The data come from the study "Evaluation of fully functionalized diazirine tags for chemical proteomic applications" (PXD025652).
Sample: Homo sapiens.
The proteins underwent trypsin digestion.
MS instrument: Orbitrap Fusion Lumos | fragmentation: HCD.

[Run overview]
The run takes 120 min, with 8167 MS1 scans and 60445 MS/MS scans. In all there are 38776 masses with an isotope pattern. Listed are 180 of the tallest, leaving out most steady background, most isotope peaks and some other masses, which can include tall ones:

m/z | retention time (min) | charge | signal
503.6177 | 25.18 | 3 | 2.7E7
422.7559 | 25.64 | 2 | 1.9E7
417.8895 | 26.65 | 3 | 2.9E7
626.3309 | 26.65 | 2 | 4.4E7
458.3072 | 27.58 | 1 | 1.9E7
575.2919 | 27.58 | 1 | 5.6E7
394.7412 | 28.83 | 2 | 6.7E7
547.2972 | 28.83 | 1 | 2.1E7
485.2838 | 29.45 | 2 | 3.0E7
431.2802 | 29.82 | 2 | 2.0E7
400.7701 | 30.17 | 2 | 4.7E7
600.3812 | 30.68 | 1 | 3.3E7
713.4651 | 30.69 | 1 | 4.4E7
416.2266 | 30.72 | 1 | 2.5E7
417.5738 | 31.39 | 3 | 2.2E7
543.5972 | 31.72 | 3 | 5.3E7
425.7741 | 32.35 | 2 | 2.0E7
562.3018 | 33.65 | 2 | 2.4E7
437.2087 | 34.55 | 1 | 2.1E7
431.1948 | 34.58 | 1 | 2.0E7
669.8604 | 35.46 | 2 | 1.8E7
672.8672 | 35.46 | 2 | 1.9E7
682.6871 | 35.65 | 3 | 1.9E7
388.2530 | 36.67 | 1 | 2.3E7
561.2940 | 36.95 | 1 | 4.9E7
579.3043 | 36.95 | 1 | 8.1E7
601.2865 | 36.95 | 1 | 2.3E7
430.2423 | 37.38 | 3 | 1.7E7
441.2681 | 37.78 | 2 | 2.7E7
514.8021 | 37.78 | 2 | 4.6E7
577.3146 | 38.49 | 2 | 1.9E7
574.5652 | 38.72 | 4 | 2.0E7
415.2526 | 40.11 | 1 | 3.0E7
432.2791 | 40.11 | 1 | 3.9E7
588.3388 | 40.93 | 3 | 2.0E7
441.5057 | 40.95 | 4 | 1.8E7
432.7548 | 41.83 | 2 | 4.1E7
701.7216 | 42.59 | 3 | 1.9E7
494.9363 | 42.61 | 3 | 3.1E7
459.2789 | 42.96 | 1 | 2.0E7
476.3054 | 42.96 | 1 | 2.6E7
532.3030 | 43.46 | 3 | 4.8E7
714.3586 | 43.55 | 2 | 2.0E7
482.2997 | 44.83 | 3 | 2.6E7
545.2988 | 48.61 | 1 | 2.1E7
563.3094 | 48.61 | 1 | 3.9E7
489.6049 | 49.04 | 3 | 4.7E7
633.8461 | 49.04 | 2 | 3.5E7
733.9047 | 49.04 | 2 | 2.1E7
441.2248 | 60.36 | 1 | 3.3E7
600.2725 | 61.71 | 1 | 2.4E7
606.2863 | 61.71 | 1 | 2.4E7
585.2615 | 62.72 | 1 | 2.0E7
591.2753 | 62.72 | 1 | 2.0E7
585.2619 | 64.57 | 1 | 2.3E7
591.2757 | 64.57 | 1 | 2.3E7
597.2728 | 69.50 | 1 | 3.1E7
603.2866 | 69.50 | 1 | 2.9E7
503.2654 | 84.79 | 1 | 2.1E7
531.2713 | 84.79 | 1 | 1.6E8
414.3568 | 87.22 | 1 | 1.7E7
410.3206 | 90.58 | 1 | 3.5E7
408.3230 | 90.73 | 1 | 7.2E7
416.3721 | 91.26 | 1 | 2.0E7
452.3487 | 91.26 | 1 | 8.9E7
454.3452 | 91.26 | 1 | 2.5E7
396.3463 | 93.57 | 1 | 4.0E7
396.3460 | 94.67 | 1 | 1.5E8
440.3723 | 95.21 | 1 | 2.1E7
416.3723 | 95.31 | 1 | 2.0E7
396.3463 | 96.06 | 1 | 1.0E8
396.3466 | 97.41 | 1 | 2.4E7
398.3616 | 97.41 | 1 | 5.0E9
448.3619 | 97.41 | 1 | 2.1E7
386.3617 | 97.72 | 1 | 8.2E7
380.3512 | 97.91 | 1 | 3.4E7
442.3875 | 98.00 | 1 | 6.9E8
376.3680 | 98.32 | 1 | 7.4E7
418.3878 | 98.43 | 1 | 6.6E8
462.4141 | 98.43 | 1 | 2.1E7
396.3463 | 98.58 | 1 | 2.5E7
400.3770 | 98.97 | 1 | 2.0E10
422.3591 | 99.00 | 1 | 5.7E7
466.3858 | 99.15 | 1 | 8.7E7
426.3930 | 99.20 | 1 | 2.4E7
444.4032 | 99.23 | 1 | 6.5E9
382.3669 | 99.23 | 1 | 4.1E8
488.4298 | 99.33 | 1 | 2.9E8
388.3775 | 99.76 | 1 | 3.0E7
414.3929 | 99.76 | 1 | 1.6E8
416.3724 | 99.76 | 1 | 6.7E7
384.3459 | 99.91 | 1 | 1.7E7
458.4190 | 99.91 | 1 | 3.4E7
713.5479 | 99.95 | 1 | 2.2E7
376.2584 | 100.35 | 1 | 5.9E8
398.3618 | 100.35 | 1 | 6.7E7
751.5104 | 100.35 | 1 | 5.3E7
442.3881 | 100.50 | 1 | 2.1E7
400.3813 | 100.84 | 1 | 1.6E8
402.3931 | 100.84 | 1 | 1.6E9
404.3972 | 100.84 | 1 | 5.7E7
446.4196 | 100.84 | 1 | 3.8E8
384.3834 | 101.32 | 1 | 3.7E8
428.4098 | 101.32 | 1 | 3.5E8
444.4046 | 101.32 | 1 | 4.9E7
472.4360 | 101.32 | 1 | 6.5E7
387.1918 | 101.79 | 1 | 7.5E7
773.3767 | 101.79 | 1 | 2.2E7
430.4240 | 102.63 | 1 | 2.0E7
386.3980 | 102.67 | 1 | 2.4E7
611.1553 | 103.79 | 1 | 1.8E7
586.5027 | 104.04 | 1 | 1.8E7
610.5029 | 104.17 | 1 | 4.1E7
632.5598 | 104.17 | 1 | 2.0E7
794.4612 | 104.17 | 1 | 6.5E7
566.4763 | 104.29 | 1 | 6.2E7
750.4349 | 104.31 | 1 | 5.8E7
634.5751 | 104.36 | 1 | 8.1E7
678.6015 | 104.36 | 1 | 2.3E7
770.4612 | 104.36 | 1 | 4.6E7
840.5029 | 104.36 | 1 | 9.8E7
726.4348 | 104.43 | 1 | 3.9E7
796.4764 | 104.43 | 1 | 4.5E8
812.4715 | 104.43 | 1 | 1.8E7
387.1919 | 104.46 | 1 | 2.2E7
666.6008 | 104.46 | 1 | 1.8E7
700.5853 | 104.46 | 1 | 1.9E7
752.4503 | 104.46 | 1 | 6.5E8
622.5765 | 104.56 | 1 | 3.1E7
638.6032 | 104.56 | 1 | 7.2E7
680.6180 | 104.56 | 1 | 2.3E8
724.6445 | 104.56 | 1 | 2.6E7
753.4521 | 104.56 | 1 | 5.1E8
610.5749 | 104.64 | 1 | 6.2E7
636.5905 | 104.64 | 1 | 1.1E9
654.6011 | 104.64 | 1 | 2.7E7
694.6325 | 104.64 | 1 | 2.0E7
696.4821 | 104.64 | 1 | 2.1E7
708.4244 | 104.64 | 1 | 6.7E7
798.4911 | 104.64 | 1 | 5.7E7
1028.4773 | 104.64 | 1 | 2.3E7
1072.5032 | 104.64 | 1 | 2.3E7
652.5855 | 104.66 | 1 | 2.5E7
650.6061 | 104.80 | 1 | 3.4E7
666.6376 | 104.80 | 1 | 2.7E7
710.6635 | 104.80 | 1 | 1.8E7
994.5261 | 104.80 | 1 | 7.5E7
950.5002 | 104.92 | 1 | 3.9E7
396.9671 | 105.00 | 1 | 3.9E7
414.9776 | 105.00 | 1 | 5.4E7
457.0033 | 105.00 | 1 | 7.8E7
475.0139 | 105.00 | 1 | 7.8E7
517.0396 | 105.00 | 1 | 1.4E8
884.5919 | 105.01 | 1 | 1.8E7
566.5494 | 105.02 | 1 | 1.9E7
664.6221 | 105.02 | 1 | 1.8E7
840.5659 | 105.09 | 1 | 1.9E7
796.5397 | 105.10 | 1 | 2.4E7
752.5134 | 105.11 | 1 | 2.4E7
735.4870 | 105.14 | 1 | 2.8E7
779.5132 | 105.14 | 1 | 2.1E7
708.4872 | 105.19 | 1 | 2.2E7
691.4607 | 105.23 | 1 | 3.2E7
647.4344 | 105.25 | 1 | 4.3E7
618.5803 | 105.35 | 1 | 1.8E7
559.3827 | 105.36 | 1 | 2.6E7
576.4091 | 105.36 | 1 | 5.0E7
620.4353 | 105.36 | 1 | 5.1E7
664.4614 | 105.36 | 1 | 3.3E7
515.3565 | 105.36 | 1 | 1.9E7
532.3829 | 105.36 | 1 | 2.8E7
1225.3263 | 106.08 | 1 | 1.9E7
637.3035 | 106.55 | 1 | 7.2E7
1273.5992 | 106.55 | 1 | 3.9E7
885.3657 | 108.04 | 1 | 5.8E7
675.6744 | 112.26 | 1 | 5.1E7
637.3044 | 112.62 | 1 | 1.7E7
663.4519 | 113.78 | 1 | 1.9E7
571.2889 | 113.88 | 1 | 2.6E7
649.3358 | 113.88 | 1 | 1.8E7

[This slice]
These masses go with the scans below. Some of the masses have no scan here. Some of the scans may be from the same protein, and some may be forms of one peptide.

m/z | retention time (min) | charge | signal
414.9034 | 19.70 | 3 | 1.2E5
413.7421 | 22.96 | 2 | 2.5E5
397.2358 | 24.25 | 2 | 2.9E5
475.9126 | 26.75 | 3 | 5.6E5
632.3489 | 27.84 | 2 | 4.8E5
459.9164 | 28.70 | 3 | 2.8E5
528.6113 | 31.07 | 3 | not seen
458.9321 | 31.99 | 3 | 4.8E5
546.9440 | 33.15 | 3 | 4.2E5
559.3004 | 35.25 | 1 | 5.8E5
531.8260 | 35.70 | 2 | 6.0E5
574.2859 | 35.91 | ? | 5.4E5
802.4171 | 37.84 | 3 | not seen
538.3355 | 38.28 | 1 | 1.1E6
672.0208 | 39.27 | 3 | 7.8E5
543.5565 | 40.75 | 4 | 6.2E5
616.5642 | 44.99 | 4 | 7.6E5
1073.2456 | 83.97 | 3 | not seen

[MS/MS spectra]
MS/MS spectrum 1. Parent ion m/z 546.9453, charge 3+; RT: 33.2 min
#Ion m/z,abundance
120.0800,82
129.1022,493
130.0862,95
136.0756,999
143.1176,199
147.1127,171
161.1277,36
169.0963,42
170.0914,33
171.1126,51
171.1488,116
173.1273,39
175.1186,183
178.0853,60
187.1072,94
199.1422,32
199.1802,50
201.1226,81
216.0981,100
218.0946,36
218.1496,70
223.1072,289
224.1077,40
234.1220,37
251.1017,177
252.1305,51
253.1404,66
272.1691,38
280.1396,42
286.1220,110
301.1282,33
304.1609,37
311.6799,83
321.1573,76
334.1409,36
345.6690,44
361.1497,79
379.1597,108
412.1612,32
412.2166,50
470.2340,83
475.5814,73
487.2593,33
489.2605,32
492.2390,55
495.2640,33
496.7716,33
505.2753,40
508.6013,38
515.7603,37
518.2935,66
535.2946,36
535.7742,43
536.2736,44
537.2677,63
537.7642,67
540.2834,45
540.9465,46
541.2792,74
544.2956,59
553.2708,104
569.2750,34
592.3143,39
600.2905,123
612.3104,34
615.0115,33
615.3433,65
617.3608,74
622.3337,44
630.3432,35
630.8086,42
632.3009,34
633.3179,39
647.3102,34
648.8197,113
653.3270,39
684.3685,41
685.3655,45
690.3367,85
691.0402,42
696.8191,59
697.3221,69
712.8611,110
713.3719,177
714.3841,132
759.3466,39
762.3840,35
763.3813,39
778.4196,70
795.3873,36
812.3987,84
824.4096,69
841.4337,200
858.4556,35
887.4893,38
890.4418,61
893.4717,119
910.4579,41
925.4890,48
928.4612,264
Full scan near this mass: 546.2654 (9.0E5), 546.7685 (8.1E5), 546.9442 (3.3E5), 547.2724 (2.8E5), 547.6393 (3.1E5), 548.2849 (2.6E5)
Candidate: DVKGSYVSIHSSGFR
How sure: 0.99
Close rivals: -
Source protein: Spliceosome RNA helicase DDX39B (DDX39B, Q13838)
Assignments: 175.1186 (y_1); 553.2708 (y_5); 690.3367 (y_6); 345.6690 (y_6 2+); 890.4418 (y_8); 495.2640 (y_9 2+); 648.8197 (y_12 2+); 712.8611 (y_13 2+); 475.5814 (y_13 3+); 508.6013 (y_14 3+); 487.2593 (b_5); 630.8086 (b_12 2+); 632.3009 (b_6-H2O); 187.1072 (a_2); 540.9465 (precursor-H2O 3+); 541.2792 (precursor-NH3 3+); 379.1597 (internal-SSGF); 120.0800 (immonium F); 136.0756 (immonium Y)

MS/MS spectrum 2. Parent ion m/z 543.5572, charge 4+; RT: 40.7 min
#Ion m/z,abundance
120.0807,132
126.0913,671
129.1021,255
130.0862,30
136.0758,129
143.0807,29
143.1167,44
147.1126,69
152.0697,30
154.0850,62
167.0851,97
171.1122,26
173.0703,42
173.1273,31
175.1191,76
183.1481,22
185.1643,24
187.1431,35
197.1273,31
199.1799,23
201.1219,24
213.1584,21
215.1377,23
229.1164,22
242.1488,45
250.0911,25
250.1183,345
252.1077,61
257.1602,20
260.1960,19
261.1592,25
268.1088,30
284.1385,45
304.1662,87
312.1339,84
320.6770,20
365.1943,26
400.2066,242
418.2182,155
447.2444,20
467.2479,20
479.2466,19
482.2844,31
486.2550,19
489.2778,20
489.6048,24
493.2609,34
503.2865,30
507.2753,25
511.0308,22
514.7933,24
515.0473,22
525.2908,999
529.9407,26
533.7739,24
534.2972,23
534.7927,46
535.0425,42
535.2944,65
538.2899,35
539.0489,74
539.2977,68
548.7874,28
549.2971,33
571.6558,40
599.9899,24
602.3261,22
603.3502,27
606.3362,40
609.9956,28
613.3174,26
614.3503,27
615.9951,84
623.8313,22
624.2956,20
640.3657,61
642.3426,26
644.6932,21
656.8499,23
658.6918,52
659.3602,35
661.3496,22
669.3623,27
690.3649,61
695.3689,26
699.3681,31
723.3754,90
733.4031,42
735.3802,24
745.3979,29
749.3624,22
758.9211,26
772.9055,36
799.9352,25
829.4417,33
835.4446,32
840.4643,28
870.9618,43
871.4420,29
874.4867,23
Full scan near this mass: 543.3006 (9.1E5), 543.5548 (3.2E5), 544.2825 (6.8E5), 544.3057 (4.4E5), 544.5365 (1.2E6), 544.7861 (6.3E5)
Candidate: NHIQLVKLQVEEVHQLSR selected as M+1
How sure: 0.60
Close rivals: -
Source protein: Diablo IAP-binding mitochondrial protein (DIABLO, Q9NR28), if the peptide is right
Assignments: 175.1191 (y_1); 503.2865 (y_4); 320.6770 (y_5 2+); 548.7874 (y_9 2+); 669.3623 (y_11 2+); 733.4031 (y_12 2+); 489.2778 (y_12 3+); 640.3657 (y_16 3+); 514.7933 (y_17 4+); 252.1077 (b_2); 365.1943 (b_3); 493.2609 (b_4); 606.3362 (b_5); 539.0489 (precursor-NH3 4+); 515.0473 (y_17 4+ 13C); 539.2977 (precursor-NH3 4+ 13C)

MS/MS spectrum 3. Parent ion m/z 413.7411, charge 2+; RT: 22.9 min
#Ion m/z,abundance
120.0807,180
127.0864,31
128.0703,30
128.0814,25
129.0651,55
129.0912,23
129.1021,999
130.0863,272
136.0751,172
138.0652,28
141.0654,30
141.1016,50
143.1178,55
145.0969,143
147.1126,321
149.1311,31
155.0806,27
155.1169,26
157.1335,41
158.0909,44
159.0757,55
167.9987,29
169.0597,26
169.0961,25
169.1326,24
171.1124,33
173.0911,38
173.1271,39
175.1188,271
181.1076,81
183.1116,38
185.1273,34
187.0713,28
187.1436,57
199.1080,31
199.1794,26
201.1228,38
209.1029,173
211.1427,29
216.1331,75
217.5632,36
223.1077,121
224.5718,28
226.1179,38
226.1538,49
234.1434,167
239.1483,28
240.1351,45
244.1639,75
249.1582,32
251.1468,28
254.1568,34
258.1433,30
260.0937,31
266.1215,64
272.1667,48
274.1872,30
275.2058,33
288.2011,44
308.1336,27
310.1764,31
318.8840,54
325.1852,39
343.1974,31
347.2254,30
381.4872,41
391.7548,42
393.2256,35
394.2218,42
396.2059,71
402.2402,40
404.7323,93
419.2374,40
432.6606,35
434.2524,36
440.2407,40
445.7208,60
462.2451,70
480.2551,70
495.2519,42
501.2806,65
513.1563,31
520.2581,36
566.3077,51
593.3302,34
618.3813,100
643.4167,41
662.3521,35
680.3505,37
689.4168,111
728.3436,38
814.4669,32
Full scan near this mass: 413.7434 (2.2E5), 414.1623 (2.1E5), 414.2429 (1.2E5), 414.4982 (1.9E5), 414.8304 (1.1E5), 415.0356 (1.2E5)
Candidate: HAALSLSK
How sure: 0.99
Close rivals: -
Source protein: Integrin-linked kinase-associated serine/threonine phosphatase 2C (ILKAP, Q9H0C8)
Assignments: 147.1126 (y_1); 234.1434 (y_2); 347.2254 (y_3); 434.2524 (y_4); 618.3813 (y_6); 689.4168 (y_7); 209.1029 (b_2); 393.2256 (b_4); 480.2551 (b_5); 593.3302 (b_6); 129.1021 (y_1-H2O); 130.0863 (y_1-NH3); 216.1331 (y_2-H2O); 462.2451 (b_5-H2O); 662.3521 (b_7-H2O); 181.1076 (a_2); 404.7323 (precursor-H2O 2+); 343.1974 (internal-AALS)

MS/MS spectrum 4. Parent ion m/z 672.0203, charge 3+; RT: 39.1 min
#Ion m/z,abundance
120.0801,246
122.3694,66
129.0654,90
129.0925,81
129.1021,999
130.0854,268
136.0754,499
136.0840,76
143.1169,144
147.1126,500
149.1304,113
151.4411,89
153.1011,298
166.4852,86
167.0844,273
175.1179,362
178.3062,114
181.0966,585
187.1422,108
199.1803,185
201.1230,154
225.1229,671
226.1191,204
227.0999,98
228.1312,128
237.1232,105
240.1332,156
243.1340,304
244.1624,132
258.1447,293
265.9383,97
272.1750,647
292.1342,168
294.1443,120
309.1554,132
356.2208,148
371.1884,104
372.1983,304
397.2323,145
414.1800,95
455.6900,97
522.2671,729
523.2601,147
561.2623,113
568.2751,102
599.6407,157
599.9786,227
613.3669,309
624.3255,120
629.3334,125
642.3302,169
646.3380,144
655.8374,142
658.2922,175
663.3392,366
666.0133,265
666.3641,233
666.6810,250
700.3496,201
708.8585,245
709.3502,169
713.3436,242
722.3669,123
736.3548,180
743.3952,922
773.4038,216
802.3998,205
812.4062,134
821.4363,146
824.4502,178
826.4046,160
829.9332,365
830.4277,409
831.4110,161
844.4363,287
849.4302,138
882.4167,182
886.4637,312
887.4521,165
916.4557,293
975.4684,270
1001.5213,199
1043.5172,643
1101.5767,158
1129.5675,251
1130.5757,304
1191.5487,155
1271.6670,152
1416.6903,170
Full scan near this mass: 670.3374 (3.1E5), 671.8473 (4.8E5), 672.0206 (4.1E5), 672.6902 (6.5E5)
Candidate: [Acetyl]-SLLNKPKSEMTPEELQK
How sure: 0.99
Close rivals: -
Source protein: Small nuclear ribonucleoprotein Sm D2 (SNRPD2, P62316)
Assignments: 147.1126 (y_1); 646.3380 (y_5); 743.3952 (y_6); 372.1983 (y_6 2+); 844.4363 (y_7); 975.4684 (y_8); 1191.5487 (y_10); 1416.6903 (y_12); 708.8585 (y_12 2+); 829.9332 (y_14 2+); 886.4637 (y_15 2+); 243.1340 (b_2); 356.2208 (b_3); 1271.6670 (b_11); 129.1021 (y_1-H2O); 130.0854 (y_1-NH3); 258.1447 (y_2-NH3); 700.3496 (y_12-NH3 2+); 225.1229 (b_2-H2O); 666.0133 (precursor-H2O 3+); 830.4277 (y_14 2+ 13C)

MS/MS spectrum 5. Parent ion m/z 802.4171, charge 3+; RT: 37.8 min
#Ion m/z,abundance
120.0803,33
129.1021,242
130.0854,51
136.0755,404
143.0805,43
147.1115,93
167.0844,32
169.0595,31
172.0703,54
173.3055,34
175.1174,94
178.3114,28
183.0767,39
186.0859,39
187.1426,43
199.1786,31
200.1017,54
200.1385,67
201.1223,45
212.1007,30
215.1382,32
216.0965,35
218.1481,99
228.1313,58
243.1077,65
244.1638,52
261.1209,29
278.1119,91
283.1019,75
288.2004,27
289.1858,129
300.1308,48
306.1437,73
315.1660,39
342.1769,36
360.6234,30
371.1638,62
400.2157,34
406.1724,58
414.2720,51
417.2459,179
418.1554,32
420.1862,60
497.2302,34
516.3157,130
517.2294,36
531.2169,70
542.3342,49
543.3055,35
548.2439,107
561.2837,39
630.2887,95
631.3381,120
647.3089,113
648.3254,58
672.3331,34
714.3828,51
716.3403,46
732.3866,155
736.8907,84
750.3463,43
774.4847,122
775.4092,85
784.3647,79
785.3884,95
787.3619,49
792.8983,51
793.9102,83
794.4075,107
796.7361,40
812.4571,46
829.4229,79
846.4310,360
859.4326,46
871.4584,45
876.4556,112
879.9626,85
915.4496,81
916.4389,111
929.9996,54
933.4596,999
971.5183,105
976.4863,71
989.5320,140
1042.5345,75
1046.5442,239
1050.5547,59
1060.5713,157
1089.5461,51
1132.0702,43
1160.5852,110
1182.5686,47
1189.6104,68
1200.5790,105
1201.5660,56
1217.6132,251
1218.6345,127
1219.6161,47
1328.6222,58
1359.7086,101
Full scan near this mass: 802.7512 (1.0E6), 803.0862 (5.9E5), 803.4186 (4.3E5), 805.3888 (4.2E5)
Candidate: AAYNQVKTIAQGNLSNTDVQAAK
How sure: 0.99
Close rivals: -
Source protein: Cytochrome b-c1 complex subunit 2, mitochondrial (UQCRC2, P22695)
Assignments: 147.1115 (y_1); 218.1481 (y_2); 289.1858 (y_3); 417.2459 (y_4); 516.3157 (y_5); 631.3381 (y_6); 732.3866 (y_7); 846.4310 (y_8); 933.4596 (y_9); 1046.5442 (y_10); 1160.5852 (y_11); 1217.6132 (y_12); 879.9626 (y_17 2+); 1050.5547 (y_20 2+); 1132.0702 (y_21 2+); 143.0805 (b_2); 306.1437 (b_3); 420.1862 (b_4); 548.2439 (b_5); 647.3089 (b_6); 775.4092 (b_7); 876.4556 (b_8); 989.5320 (b_9); 1060.5713 (b_10); 1359.7086 (b_13); 736.8907 (b_14 2+); 129.1021 (y_1-H2O); 130.0854 (y_1-NH3); 200.1385 (y_2-H2O); 201.1223 (y_2-NH3); 400.2157 (y_4-NH3); 714.3828 (y_7-H2O); 915.4496 (y_9-H2O); 916.4389 (y_9-NH3); 1200.5790 (y_12-NH3); 1328.6222 (y_13-NH3); 871.4584 (y_17-NH3 2+); 531.2169 (b_5-NH3); 630.2887 (b_6-NH3); 859.4326 (b_8-NH3); 971.5183 (b_9-H2O); 796.7361 (precursor-NH3 3+); 172.0703 (internal-GN); 186.0859 (internal-QG); 187.1426 (internal-TI-CO); 200.1017 (internal-AQ); 215.1382 (internal-TI); 216.0965 (internal-NT); 228.1313 (internal-QV); 243.1077 (internal-NQ); 278.1119 (internal-YN); 300.1308 (internal-QGN); 315.1660 (internal-NLS); 342.1769 (internal-NQV); 371.1638 (internal-AQGN); 406.1724 (internal-YNQ); 414.2720 (internal-KTIA); 418.1554 (internal-SNTD); 136.0755 (immonium Y)

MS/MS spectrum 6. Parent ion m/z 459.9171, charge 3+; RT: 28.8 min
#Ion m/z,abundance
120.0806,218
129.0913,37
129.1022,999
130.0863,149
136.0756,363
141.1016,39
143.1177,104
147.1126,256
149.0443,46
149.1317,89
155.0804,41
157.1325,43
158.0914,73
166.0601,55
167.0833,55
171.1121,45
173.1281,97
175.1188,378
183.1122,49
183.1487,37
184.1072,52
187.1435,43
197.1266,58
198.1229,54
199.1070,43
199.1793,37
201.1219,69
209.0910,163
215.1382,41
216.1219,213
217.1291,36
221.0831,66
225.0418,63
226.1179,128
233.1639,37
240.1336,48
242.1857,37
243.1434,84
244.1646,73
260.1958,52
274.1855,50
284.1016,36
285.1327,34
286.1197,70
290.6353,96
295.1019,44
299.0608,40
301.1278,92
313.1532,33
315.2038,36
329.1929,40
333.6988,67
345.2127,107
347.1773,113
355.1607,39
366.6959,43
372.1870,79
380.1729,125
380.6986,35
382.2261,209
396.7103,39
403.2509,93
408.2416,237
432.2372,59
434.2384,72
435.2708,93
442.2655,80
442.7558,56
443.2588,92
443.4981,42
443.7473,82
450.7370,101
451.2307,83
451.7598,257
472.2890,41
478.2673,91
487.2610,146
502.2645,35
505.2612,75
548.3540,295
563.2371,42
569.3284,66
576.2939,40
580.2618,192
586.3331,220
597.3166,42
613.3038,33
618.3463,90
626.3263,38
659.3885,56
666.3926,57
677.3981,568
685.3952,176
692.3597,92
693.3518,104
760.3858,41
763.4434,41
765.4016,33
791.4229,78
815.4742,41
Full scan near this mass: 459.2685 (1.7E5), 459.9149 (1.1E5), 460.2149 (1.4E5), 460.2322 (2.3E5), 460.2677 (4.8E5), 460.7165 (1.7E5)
Candidate: KNCPHIVVGTPGR
How sure: 0.99
Close rivals: -
Source protein: Spliceosome RNA helicase DDX39B (DDX39B, Q13838)
Assignments: 175.1188 (y_1); 329.1929 (y_3); 487.2610 (y_5); 586.3331 (y_6); 685.3952 (y_7); 243.1434 (b_2); 580.2618 (b_5); 290.6353 (b_5 2+); 693.3518 (b_6); 347.1773 (b_6 2+); 396.7103 (b_7 2+); 158.0914 (y_1-NH3); 226.1179 (b_2-NH3); 563.2371 (b_5-NH3)

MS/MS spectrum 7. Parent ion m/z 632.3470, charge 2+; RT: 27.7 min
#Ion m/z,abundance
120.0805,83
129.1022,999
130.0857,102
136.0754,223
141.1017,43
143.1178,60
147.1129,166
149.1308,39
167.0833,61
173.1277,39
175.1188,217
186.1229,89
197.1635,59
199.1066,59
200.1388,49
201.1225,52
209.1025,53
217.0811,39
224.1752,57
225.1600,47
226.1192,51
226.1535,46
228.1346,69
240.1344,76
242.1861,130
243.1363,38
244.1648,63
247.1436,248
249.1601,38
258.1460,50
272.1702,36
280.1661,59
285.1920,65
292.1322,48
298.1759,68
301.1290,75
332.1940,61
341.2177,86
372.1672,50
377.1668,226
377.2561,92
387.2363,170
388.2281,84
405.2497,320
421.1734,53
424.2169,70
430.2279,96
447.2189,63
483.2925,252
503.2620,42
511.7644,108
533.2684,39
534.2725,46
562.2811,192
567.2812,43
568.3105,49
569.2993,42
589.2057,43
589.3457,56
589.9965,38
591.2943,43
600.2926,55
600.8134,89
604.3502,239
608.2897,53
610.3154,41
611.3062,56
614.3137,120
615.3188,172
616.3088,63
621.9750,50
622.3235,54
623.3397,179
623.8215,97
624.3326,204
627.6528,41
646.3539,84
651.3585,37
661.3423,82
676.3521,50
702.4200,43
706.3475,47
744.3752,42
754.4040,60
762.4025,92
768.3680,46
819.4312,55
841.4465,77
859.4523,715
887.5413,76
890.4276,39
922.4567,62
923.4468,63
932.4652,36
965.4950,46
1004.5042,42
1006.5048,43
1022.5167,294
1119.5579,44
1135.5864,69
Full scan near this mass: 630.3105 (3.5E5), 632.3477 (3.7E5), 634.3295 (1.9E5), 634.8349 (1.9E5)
Candidate: KLYPTVGKPSSS
How sure: 0.99
Close rivals: -
Source protein: Mitochondrial fission process protein 1 (MTFP1, Q9UDX5)
Assignments: 377.1668 (y_4); 562.2811 (y_6); 661.3423 (y_7); 762.4025 (y_8); 859.4523 (y_9); 430.2279 (y_9 2+); 1022.5167 (y_10); 511.7644 (y_10 2+); 1135.5864 (y_11); 568.3105 (y_11 2+); 242.1861 (b_2); 405.2497 (b_3); 702.4200 (b_6); 887.5413 (b_8); 744.3752 (y_8-H2O); 841.4465 (y_9-H2O); 1004.5042 (y_10-H2O); 224.1752 (b_2-H2O); 225.1600 (b_2-NH3); 387.2363 (b_3-H2O); 388.2281 (b_3-NH3); 377.2561 (a_3); 623.3397 (precursor-H2O 2+); 240.1344 (internal-TVG-H2O); 258.1460 (internal-TVG); 280.1661 (internal-PTV-H2O); 285.1920 (internal-VGK); 298.1759 (internal-PTV); 483.2925 (internal-PTVGK); 136.0754 (immonium Y)

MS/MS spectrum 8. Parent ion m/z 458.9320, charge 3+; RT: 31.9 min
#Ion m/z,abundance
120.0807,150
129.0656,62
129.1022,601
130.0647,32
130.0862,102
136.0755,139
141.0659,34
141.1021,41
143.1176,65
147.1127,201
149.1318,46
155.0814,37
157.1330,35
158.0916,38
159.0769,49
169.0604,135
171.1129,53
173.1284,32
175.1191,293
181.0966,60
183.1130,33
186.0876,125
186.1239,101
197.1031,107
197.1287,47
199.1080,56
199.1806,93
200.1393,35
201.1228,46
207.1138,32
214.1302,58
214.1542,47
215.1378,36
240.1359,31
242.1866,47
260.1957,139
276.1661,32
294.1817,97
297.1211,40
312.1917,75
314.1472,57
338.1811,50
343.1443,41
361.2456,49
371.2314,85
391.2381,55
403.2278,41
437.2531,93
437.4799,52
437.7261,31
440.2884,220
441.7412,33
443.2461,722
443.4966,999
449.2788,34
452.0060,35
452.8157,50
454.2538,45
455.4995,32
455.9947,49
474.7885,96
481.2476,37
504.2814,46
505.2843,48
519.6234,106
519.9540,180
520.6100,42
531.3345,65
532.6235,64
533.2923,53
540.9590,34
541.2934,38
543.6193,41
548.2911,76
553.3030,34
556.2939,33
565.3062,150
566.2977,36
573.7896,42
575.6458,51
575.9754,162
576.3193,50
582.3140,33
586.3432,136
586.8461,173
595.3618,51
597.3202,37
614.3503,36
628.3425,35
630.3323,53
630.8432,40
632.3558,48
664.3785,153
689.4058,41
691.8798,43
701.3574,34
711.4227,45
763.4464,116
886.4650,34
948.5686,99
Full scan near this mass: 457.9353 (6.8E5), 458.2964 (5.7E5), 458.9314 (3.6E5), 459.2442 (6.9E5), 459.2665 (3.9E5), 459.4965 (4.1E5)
Candidate: GQQIGKVVQVYR
How sure: 0.99
Close rivals: -
Source protein: Large ribosomal subunit protein uL24 (RPL26, P61254) (or a close relative)
Assignments: 175.1191 (y_1); 338.1811 (y_2); 437.2531 (y_3); 565.3062 (y_4); 664.3785 (y_5); 763.4464 (y_6); 948.5686 (y_8); 474.7885 (y_8 2+); 531.3345 (y_9 2+); 595.3618 (y_10 2+); 186.0876 (b_2); 314.1472 (b_3); 711.4227 (b_7); 548.2911 (y_4-NH3); 586.8461 (y_10-NH3 2+); 169.0604 (b_2-NH3); 297.1211 (b_3-NH3); 158.0916 (a_2); 136.0755 (immonium Y)

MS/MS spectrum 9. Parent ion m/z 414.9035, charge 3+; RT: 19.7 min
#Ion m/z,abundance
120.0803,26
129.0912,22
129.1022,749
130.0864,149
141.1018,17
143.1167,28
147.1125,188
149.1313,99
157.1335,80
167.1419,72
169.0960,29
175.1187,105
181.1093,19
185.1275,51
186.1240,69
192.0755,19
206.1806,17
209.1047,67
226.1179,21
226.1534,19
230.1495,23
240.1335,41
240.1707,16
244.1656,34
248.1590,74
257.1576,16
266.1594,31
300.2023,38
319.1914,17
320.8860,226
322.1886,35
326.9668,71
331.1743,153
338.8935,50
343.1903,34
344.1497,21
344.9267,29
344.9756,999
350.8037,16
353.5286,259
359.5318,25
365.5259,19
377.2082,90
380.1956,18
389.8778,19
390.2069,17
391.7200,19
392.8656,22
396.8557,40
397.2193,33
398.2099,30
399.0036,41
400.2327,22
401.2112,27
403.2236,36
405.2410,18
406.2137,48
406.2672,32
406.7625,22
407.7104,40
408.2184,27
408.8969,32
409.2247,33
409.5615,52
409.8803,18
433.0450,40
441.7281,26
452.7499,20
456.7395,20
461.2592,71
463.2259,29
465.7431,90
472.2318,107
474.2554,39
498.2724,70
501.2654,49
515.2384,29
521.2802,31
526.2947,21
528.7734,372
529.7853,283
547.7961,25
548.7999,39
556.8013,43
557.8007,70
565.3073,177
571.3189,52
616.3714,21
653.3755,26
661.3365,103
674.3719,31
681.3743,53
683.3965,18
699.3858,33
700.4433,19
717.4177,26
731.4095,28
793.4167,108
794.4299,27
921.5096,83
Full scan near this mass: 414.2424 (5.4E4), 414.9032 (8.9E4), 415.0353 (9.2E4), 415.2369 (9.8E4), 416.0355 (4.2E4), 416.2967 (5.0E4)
Candidate: LAHKYRPETK
How sure: 0.99
Close rivals: -
Source protein: Large ribosomal subunit protein eL8 (RPL7A, P62424)
Assignments: 147.1125 (y_1); 248.1590 (y_2); 474.2554 (y_4); 793.4167 (y_6); 921.5096 (y_7); 461.2592 (y_7 2+); 529.7853 (y_8 2+); 353.5286 (y_8 3+); 565.3073 (y_9 2+); 377.2082 (y_9 3+); 185.1275 (b_2); 322.1886 (b_3); 498.2724 (b_8 2+); 548.7999 (b_9 2+); 129.1022 (y_1-H2O); 130.0864 (y_1-NH3); 230.1495 (y_2-H2O); 452.7499 (y_7-NH3 2+); 521.2802 (y_8-NH3 2+); 556.8013 (y_9-NH3 2+); 157.1335 (a_2); 408.8969 (precursor-H2O 3+); 409.2247 (precursor-NH3 3+)

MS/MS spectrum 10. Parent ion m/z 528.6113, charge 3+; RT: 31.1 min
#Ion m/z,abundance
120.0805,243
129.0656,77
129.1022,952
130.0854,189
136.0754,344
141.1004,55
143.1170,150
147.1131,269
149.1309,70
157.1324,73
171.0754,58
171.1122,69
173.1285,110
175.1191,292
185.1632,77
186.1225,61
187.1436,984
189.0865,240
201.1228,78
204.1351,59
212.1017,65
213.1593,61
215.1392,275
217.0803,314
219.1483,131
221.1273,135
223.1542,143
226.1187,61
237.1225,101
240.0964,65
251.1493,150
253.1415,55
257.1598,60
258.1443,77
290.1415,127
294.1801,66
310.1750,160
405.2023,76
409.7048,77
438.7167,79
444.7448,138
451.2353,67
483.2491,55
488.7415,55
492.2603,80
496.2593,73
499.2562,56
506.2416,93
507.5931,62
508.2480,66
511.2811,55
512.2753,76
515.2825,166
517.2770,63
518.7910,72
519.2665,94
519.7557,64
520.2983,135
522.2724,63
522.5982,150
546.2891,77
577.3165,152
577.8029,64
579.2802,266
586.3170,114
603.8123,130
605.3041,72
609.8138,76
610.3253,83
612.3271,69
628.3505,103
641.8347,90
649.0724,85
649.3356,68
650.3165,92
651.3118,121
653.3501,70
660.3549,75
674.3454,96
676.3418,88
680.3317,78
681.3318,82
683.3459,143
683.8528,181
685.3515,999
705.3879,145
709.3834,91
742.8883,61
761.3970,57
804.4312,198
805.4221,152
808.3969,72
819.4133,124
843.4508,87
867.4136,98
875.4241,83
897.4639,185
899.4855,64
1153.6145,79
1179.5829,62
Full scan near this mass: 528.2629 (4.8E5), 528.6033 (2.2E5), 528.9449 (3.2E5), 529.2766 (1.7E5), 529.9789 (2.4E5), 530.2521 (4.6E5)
Candidate: TLSEAGKSTSIQSFK
How sure: 0.99
Close rivals: -
Source protein: Plastin-3 (PLS3, P13797)
Assignments: 147.1131 (y_1); 294.1801 (y_2); 709.3834 (y_6); 897.4639 (y_8); 1153.6145 (y_11); 577.3165 (y_11 2+); 641.8347 (y_12 2+); 685.3515 (y_13 2+); 215.1392 (b_2); 129.1022 (y_1-H2O); 130.0854 (y_1-NH3); 676.3418 (y_13-H2O 2+); 187.1436 (a_2); 257.1598 (internal-AGK); 120.0805 (immonium F)

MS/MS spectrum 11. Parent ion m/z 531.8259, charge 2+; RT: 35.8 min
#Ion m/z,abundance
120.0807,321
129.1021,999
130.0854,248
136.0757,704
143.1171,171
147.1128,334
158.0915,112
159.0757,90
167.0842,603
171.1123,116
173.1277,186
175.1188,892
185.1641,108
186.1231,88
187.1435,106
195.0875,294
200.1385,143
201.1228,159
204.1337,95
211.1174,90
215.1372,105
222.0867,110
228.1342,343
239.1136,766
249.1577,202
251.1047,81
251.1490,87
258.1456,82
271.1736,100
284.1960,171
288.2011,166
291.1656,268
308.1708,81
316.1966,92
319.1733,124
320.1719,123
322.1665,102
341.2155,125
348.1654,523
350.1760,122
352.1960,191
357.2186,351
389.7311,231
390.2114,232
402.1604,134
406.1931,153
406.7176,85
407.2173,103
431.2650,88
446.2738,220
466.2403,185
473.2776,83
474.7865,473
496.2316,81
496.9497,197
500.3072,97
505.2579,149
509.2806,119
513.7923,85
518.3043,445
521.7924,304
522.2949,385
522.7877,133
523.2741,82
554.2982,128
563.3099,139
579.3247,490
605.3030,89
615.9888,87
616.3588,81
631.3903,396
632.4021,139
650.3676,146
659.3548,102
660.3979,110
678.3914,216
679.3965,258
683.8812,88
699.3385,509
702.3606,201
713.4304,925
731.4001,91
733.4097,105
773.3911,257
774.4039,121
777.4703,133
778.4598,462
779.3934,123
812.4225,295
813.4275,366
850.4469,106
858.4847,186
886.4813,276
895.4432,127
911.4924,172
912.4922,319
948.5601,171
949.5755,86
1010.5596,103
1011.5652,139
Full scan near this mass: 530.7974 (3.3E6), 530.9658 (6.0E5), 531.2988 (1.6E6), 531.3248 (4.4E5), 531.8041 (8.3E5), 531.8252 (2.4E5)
Candidate: IGLFIKAGSR selected as M+1
How sure: 0.99
Close rivals: -
Source protein: Cytochrome b-c1 complex subunit 2, mitochondrial (UQCRC2, P22695)
Assignments: 175.1188 (y_1); 319.1733 (y_3); 390.2114 (y_4); 518.3043 (y_5); 631.3903 (y_6); 316.1966 (y_6 2+); 778.4598 (y_7); 389.7311 (y_7 2+); 446.2738 (y_8 2+); 948.5601 (y_9); 474.7865 (y_9 2+); 171.1123 (b_2); 284.1960 (b_3); 431.2650 (b_4); 158.0915 (y_1-NH3); 143.1171 (a_2); 120.0807 (immonium F)

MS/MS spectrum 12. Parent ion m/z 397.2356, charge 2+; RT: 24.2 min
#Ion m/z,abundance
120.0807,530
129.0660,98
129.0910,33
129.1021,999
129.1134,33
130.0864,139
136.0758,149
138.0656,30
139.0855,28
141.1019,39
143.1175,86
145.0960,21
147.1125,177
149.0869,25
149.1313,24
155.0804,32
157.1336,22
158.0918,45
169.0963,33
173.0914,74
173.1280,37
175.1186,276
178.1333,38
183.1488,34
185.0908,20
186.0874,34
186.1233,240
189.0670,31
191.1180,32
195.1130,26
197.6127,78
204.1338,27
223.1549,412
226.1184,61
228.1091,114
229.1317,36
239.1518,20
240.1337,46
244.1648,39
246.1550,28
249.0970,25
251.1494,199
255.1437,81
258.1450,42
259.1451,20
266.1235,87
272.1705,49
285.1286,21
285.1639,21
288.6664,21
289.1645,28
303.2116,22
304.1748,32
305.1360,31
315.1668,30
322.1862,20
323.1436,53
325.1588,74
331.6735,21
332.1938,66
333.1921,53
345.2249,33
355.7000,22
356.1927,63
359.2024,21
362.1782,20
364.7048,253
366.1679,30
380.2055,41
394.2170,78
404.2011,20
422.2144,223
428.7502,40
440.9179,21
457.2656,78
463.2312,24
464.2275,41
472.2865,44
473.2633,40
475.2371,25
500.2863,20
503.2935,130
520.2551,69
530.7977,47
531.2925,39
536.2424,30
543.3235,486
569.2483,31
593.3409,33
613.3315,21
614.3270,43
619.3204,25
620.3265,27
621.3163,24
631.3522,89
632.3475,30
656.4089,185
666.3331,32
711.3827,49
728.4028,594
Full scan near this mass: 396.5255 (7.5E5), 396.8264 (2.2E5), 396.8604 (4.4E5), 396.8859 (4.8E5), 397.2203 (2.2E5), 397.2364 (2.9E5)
Candidate: HIALSPR
How sure: 0.50
Close rivals: HLALSPR (prob. 0.50)
Leucine and isoleucine cannot be told apart here.
Source protein: Sorbin and SH3 domain-containing protein 1 (SORBS1, Q9BX66) (or a close relative)
Assignments (best match): 175.1186 (y_1); 272.1705 (y_2); 359.2024 (y_3); 472.2865 (y_4); 543.3235 (y_5); 656.4089 (y_6); 251.1494 (b_2); 322.1862 (b_3); 158.0918 (y_1-NH3); 255.1437 (y_2-NH3); 304.1748 (b_3-H2O); 223.1549 (a_2); 129.1134 (immonium R)
Probable co-eluting peptide: GAFGKPQGTVAR (3+), giving 129.0660 (b_2); 246.1550 (y_2); 345.2249 (y_3); 503.2935 (y_5); 631.3522 (y_6); 728.4028 (y_7)

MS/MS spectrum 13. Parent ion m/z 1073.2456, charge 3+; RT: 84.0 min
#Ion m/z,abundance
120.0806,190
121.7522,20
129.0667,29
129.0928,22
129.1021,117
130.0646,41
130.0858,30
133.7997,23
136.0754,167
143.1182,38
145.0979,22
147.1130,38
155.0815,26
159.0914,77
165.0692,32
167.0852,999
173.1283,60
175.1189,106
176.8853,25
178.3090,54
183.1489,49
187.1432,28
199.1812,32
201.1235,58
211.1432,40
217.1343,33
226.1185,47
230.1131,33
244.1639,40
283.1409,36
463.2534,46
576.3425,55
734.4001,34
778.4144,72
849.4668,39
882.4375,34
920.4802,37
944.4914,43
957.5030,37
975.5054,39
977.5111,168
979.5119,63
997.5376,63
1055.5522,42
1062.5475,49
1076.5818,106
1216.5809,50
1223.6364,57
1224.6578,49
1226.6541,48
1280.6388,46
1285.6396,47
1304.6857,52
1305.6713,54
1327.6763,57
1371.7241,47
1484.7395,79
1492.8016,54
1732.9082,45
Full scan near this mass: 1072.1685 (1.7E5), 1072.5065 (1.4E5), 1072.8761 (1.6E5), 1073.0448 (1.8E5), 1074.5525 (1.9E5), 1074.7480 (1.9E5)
Candidate: YSLVIIPKN[Deamidated]WSLFAVNFFVGAAGASQLFR selected as M+1
How sure: 0.80
Close rivals: YSLVIIPKNWSLFAVN[Deamidated]FFVGAAGASQLFR selected as M+1 (prob. 0.05)
Source protein: Mitochondrial pyruvate carrier 2 (MPC2, O95563)
Assignments (best match): 175.1189 (y_1); 778.4144 (y_7); 849.4668 (y_8); 920.4802 (y_9); 977.5111 (y_10); 1076.5818 (y_11); 1223.6364 (y_12); 1484.7395 (y_14); 463.2534 (b_4); 576.3425 (b_5); 997.5376 (b_17 2+); 1327.6763 (b_25 2+); 1062.5475 (b_18-NH3 2+); 120.0806 (immonium F); 136.0754 (immonium Y); 159.0914 (immonium W)

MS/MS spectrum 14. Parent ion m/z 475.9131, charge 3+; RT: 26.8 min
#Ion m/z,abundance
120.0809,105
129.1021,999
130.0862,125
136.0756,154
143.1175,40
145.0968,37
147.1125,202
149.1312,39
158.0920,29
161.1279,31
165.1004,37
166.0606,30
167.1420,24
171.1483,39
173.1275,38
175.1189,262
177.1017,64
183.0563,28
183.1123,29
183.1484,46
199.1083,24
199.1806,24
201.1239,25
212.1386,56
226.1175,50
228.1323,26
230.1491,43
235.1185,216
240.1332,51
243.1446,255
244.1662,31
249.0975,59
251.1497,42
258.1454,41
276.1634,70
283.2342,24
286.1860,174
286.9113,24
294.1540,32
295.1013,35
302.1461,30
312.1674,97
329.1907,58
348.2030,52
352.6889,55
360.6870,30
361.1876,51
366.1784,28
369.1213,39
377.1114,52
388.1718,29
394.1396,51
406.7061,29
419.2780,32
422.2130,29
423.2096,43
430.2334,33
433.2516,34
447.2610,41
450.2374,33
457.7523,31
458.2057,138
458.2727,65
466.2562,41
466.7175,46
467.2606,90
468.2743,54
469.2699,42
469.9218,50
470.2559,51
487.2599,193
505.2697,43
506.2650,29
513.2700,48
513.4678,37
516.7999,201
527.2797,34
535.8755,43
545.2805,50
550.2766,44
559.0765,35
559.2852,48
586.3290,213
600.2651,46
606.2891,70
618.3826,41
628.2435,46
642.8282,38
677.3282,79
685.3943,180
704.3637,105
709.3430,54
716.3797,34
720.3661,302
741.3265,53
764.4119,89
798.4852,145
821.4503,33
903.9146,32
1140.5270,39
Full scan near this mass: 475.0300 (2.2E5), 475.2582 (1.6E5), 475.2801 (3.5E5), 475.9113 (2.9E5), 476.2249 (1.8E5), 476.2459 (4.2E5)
Compared with scan 6, the neutral mass is about 47.99 Da heavier. Recurring here: scan 6's b_2, y_1, y_3, y_5, y_6 and y_7. Moved by the same mass: scan 6's b_5 to 628.2435, b_6 to 741.3265.
Candidate: KNC[Trioxidation]PHIVVGTPGR
How sure: 0.90
Close rivals: -
Source protein: Spliceosome RNA helicase DDX39B (DDX39B, Q13838)
Assignments: 175.1189 (y_1); 329.1907 (y_3); 165.1004 (y_3 2+); 430.2334 (y_4); 487.2599 (y_5); 586.3290 (y_6); 685.3943 (y_7); 798.4852 (y_8); 468.2743 (y_9 2+); 516.7999 (y_10 2+); 243.1446 (b_2); 394.1396 (b_3); 628.2435 (b_5); 741.3265 (b_6); 158.0920 (y_1-NH3); 312.1674 (y_3-NH3); 226.1175 (b_2-NH3); 377.1114 (b_3-NH3); 240.1332 (internal-VGT-H2O); 258.1454 (internal-VGT); 348.2030 (internal-PHI)

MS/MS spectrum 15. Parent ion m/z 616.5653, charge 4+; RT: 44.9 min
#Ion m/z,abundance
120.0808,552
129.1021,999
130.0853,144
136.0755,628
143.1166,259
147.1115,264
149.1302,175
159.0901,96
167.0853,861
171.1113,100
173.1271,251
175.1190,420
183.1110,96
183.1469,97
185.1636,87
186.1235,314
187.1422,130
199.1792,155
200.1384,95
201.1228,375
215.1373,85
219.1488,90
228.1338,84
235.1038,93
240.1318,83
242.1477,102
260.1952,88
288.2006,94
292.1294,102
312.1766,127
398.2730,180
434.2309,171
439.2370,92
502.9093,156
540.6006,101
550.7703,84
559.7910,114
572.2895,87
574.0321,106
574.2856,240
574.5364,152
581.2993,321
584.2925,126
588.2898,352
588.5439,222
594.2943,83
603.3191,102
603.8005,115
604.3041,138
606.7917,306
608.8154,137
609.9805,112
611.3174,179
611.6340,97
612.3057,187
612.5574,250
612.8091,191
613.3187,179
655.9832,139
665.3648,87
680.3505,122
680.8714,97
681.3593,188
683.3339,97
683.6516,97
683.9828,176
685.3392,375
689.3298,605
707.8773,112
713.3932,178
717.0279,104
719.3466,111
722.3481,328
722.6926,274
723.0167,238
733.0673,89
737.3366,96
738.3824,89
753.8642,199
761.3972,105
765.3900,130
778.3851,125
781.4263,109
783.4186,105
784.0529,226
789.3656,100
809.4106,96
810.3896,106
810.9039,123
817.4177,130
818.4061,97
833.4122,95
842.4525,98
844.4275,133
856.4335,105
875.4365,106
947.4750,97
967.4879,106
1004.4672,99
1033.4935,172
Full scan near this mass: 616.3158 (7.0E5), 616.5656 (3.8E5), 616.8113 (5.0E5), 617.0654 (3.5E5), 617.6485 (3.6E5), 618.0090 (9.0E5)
Candidate: IGKVTSEELHYFVQNHFTSAR
How sure: 0.99
Close rivals: -
Source protein: Cytochrome b-c1 complex subunit 2, mitochondrial (UQCRC2, P22695)
Assignments: 175.1190 (y_1); 434.2309 (y_4); 581.2993 (y_5); 603.8005 (y_10 2+); 685.3392 (y_11 2+); 753.8642 (y_12 2+); 502.9093 (y_12 3+); 810.3896 (y_13 2+); 540.6006 (y_13 3+); 1033.4935 (y_17 2+); 689.3298 (y_17 3+); 722.3481 (y_18 3+); 574.0321 (y_19 4+); 784.0529 (y_20 3+); 588.2898 (y_20 4+); 171.1113 (b_2); 398.2730 (b_4); 844.4275 (b_8); 143.1166 (a_2); 612.3057 (precursor-NH3 4+); 120.0808 (immonium F); 136.0755 (immonium Y); 574.2856 (y_19 4+ 13C); 574.5364 (y_19 4+ 13C2); 588.5439 (y_20 4+ 13C); 604.3041 (y_10 2+ 13C); 612.5574 (precursor-NH3 4+ 13C); 612.8091 (precursor-NH3 4+ 13C2)

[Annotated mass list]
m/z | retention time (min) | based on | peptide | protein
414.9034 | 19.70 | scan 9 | LAHKYRPETK | RPL7A
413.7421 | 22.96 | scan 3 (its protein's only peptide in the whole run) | HAALSLSK | ILKAP (rests on one peptide)
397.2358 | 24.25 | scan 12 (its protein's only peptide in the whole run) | HIALSPR (I or L uncertain) | SORBS1 (or a close relative) (rests on one peptide)
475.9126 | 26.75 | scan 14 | KNC[Trioxidation]PHIVVGTPGR | DDX39B
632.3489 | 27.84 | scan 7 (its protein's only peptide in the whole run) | KLYPTVGKPSSS | MTFP1 (rests on one peptide)
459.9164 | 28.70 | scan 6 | KNCPHIVVGTPGR | DDX39B
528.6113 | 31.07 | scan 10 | TLSEAGKSTSIQSFK | PLS3
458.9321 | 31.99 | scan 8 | GQQIGKVVQVYR | RPL26 (or a close relative)
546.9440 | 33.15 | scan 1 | DVKGSYVSIHSSGFR | DDX39B
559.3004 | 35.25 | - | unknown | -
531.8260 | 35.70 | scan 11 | IGLFIKAGSR selected as M+1 | UQCRC2
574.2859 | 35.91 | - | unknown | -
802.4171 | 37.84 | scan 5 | AAYNQVKTIAQGNLSNTDVQAAK | UQCRC2
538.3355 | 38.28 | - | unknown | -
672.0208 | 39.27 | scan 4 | [Acetyl]-SLLNKPKSEMTPEELQK | SNRPD2
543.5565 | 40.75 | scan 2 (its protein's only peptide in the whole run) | NHIQLVKLQVEEVHQLSR selected as M+1 (uncertain) | DIABLO, if the peptide is right (rests on one peptide)
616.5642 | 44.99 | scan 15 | IGKVTSEELHYFVQNHFTSAR | UQCRC2
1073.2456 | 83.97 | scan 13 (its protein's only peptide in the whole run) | YSLVIIPKN[Deamidated]WSLFAVNFFVGAAGASQLFR selected as M+1 (uncertain) | MPC2 (rests on one peptide)

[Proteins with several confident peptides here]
- Scans 1, 6 and 14: 2 peptides of Spliceosome RNA helicase DDX39B (DDX39B, Q13838). These scans cover residues 34-48 and 163-175 of its 428 residues.
- Scans 5, 11 and 15: 3 peptides of Cytochrome b-c1 complex subunit 2, mitochondrial (UQCRC2, P22695). These scans cover residues 61-70, 197-217 and 353-375 of its 453 residues.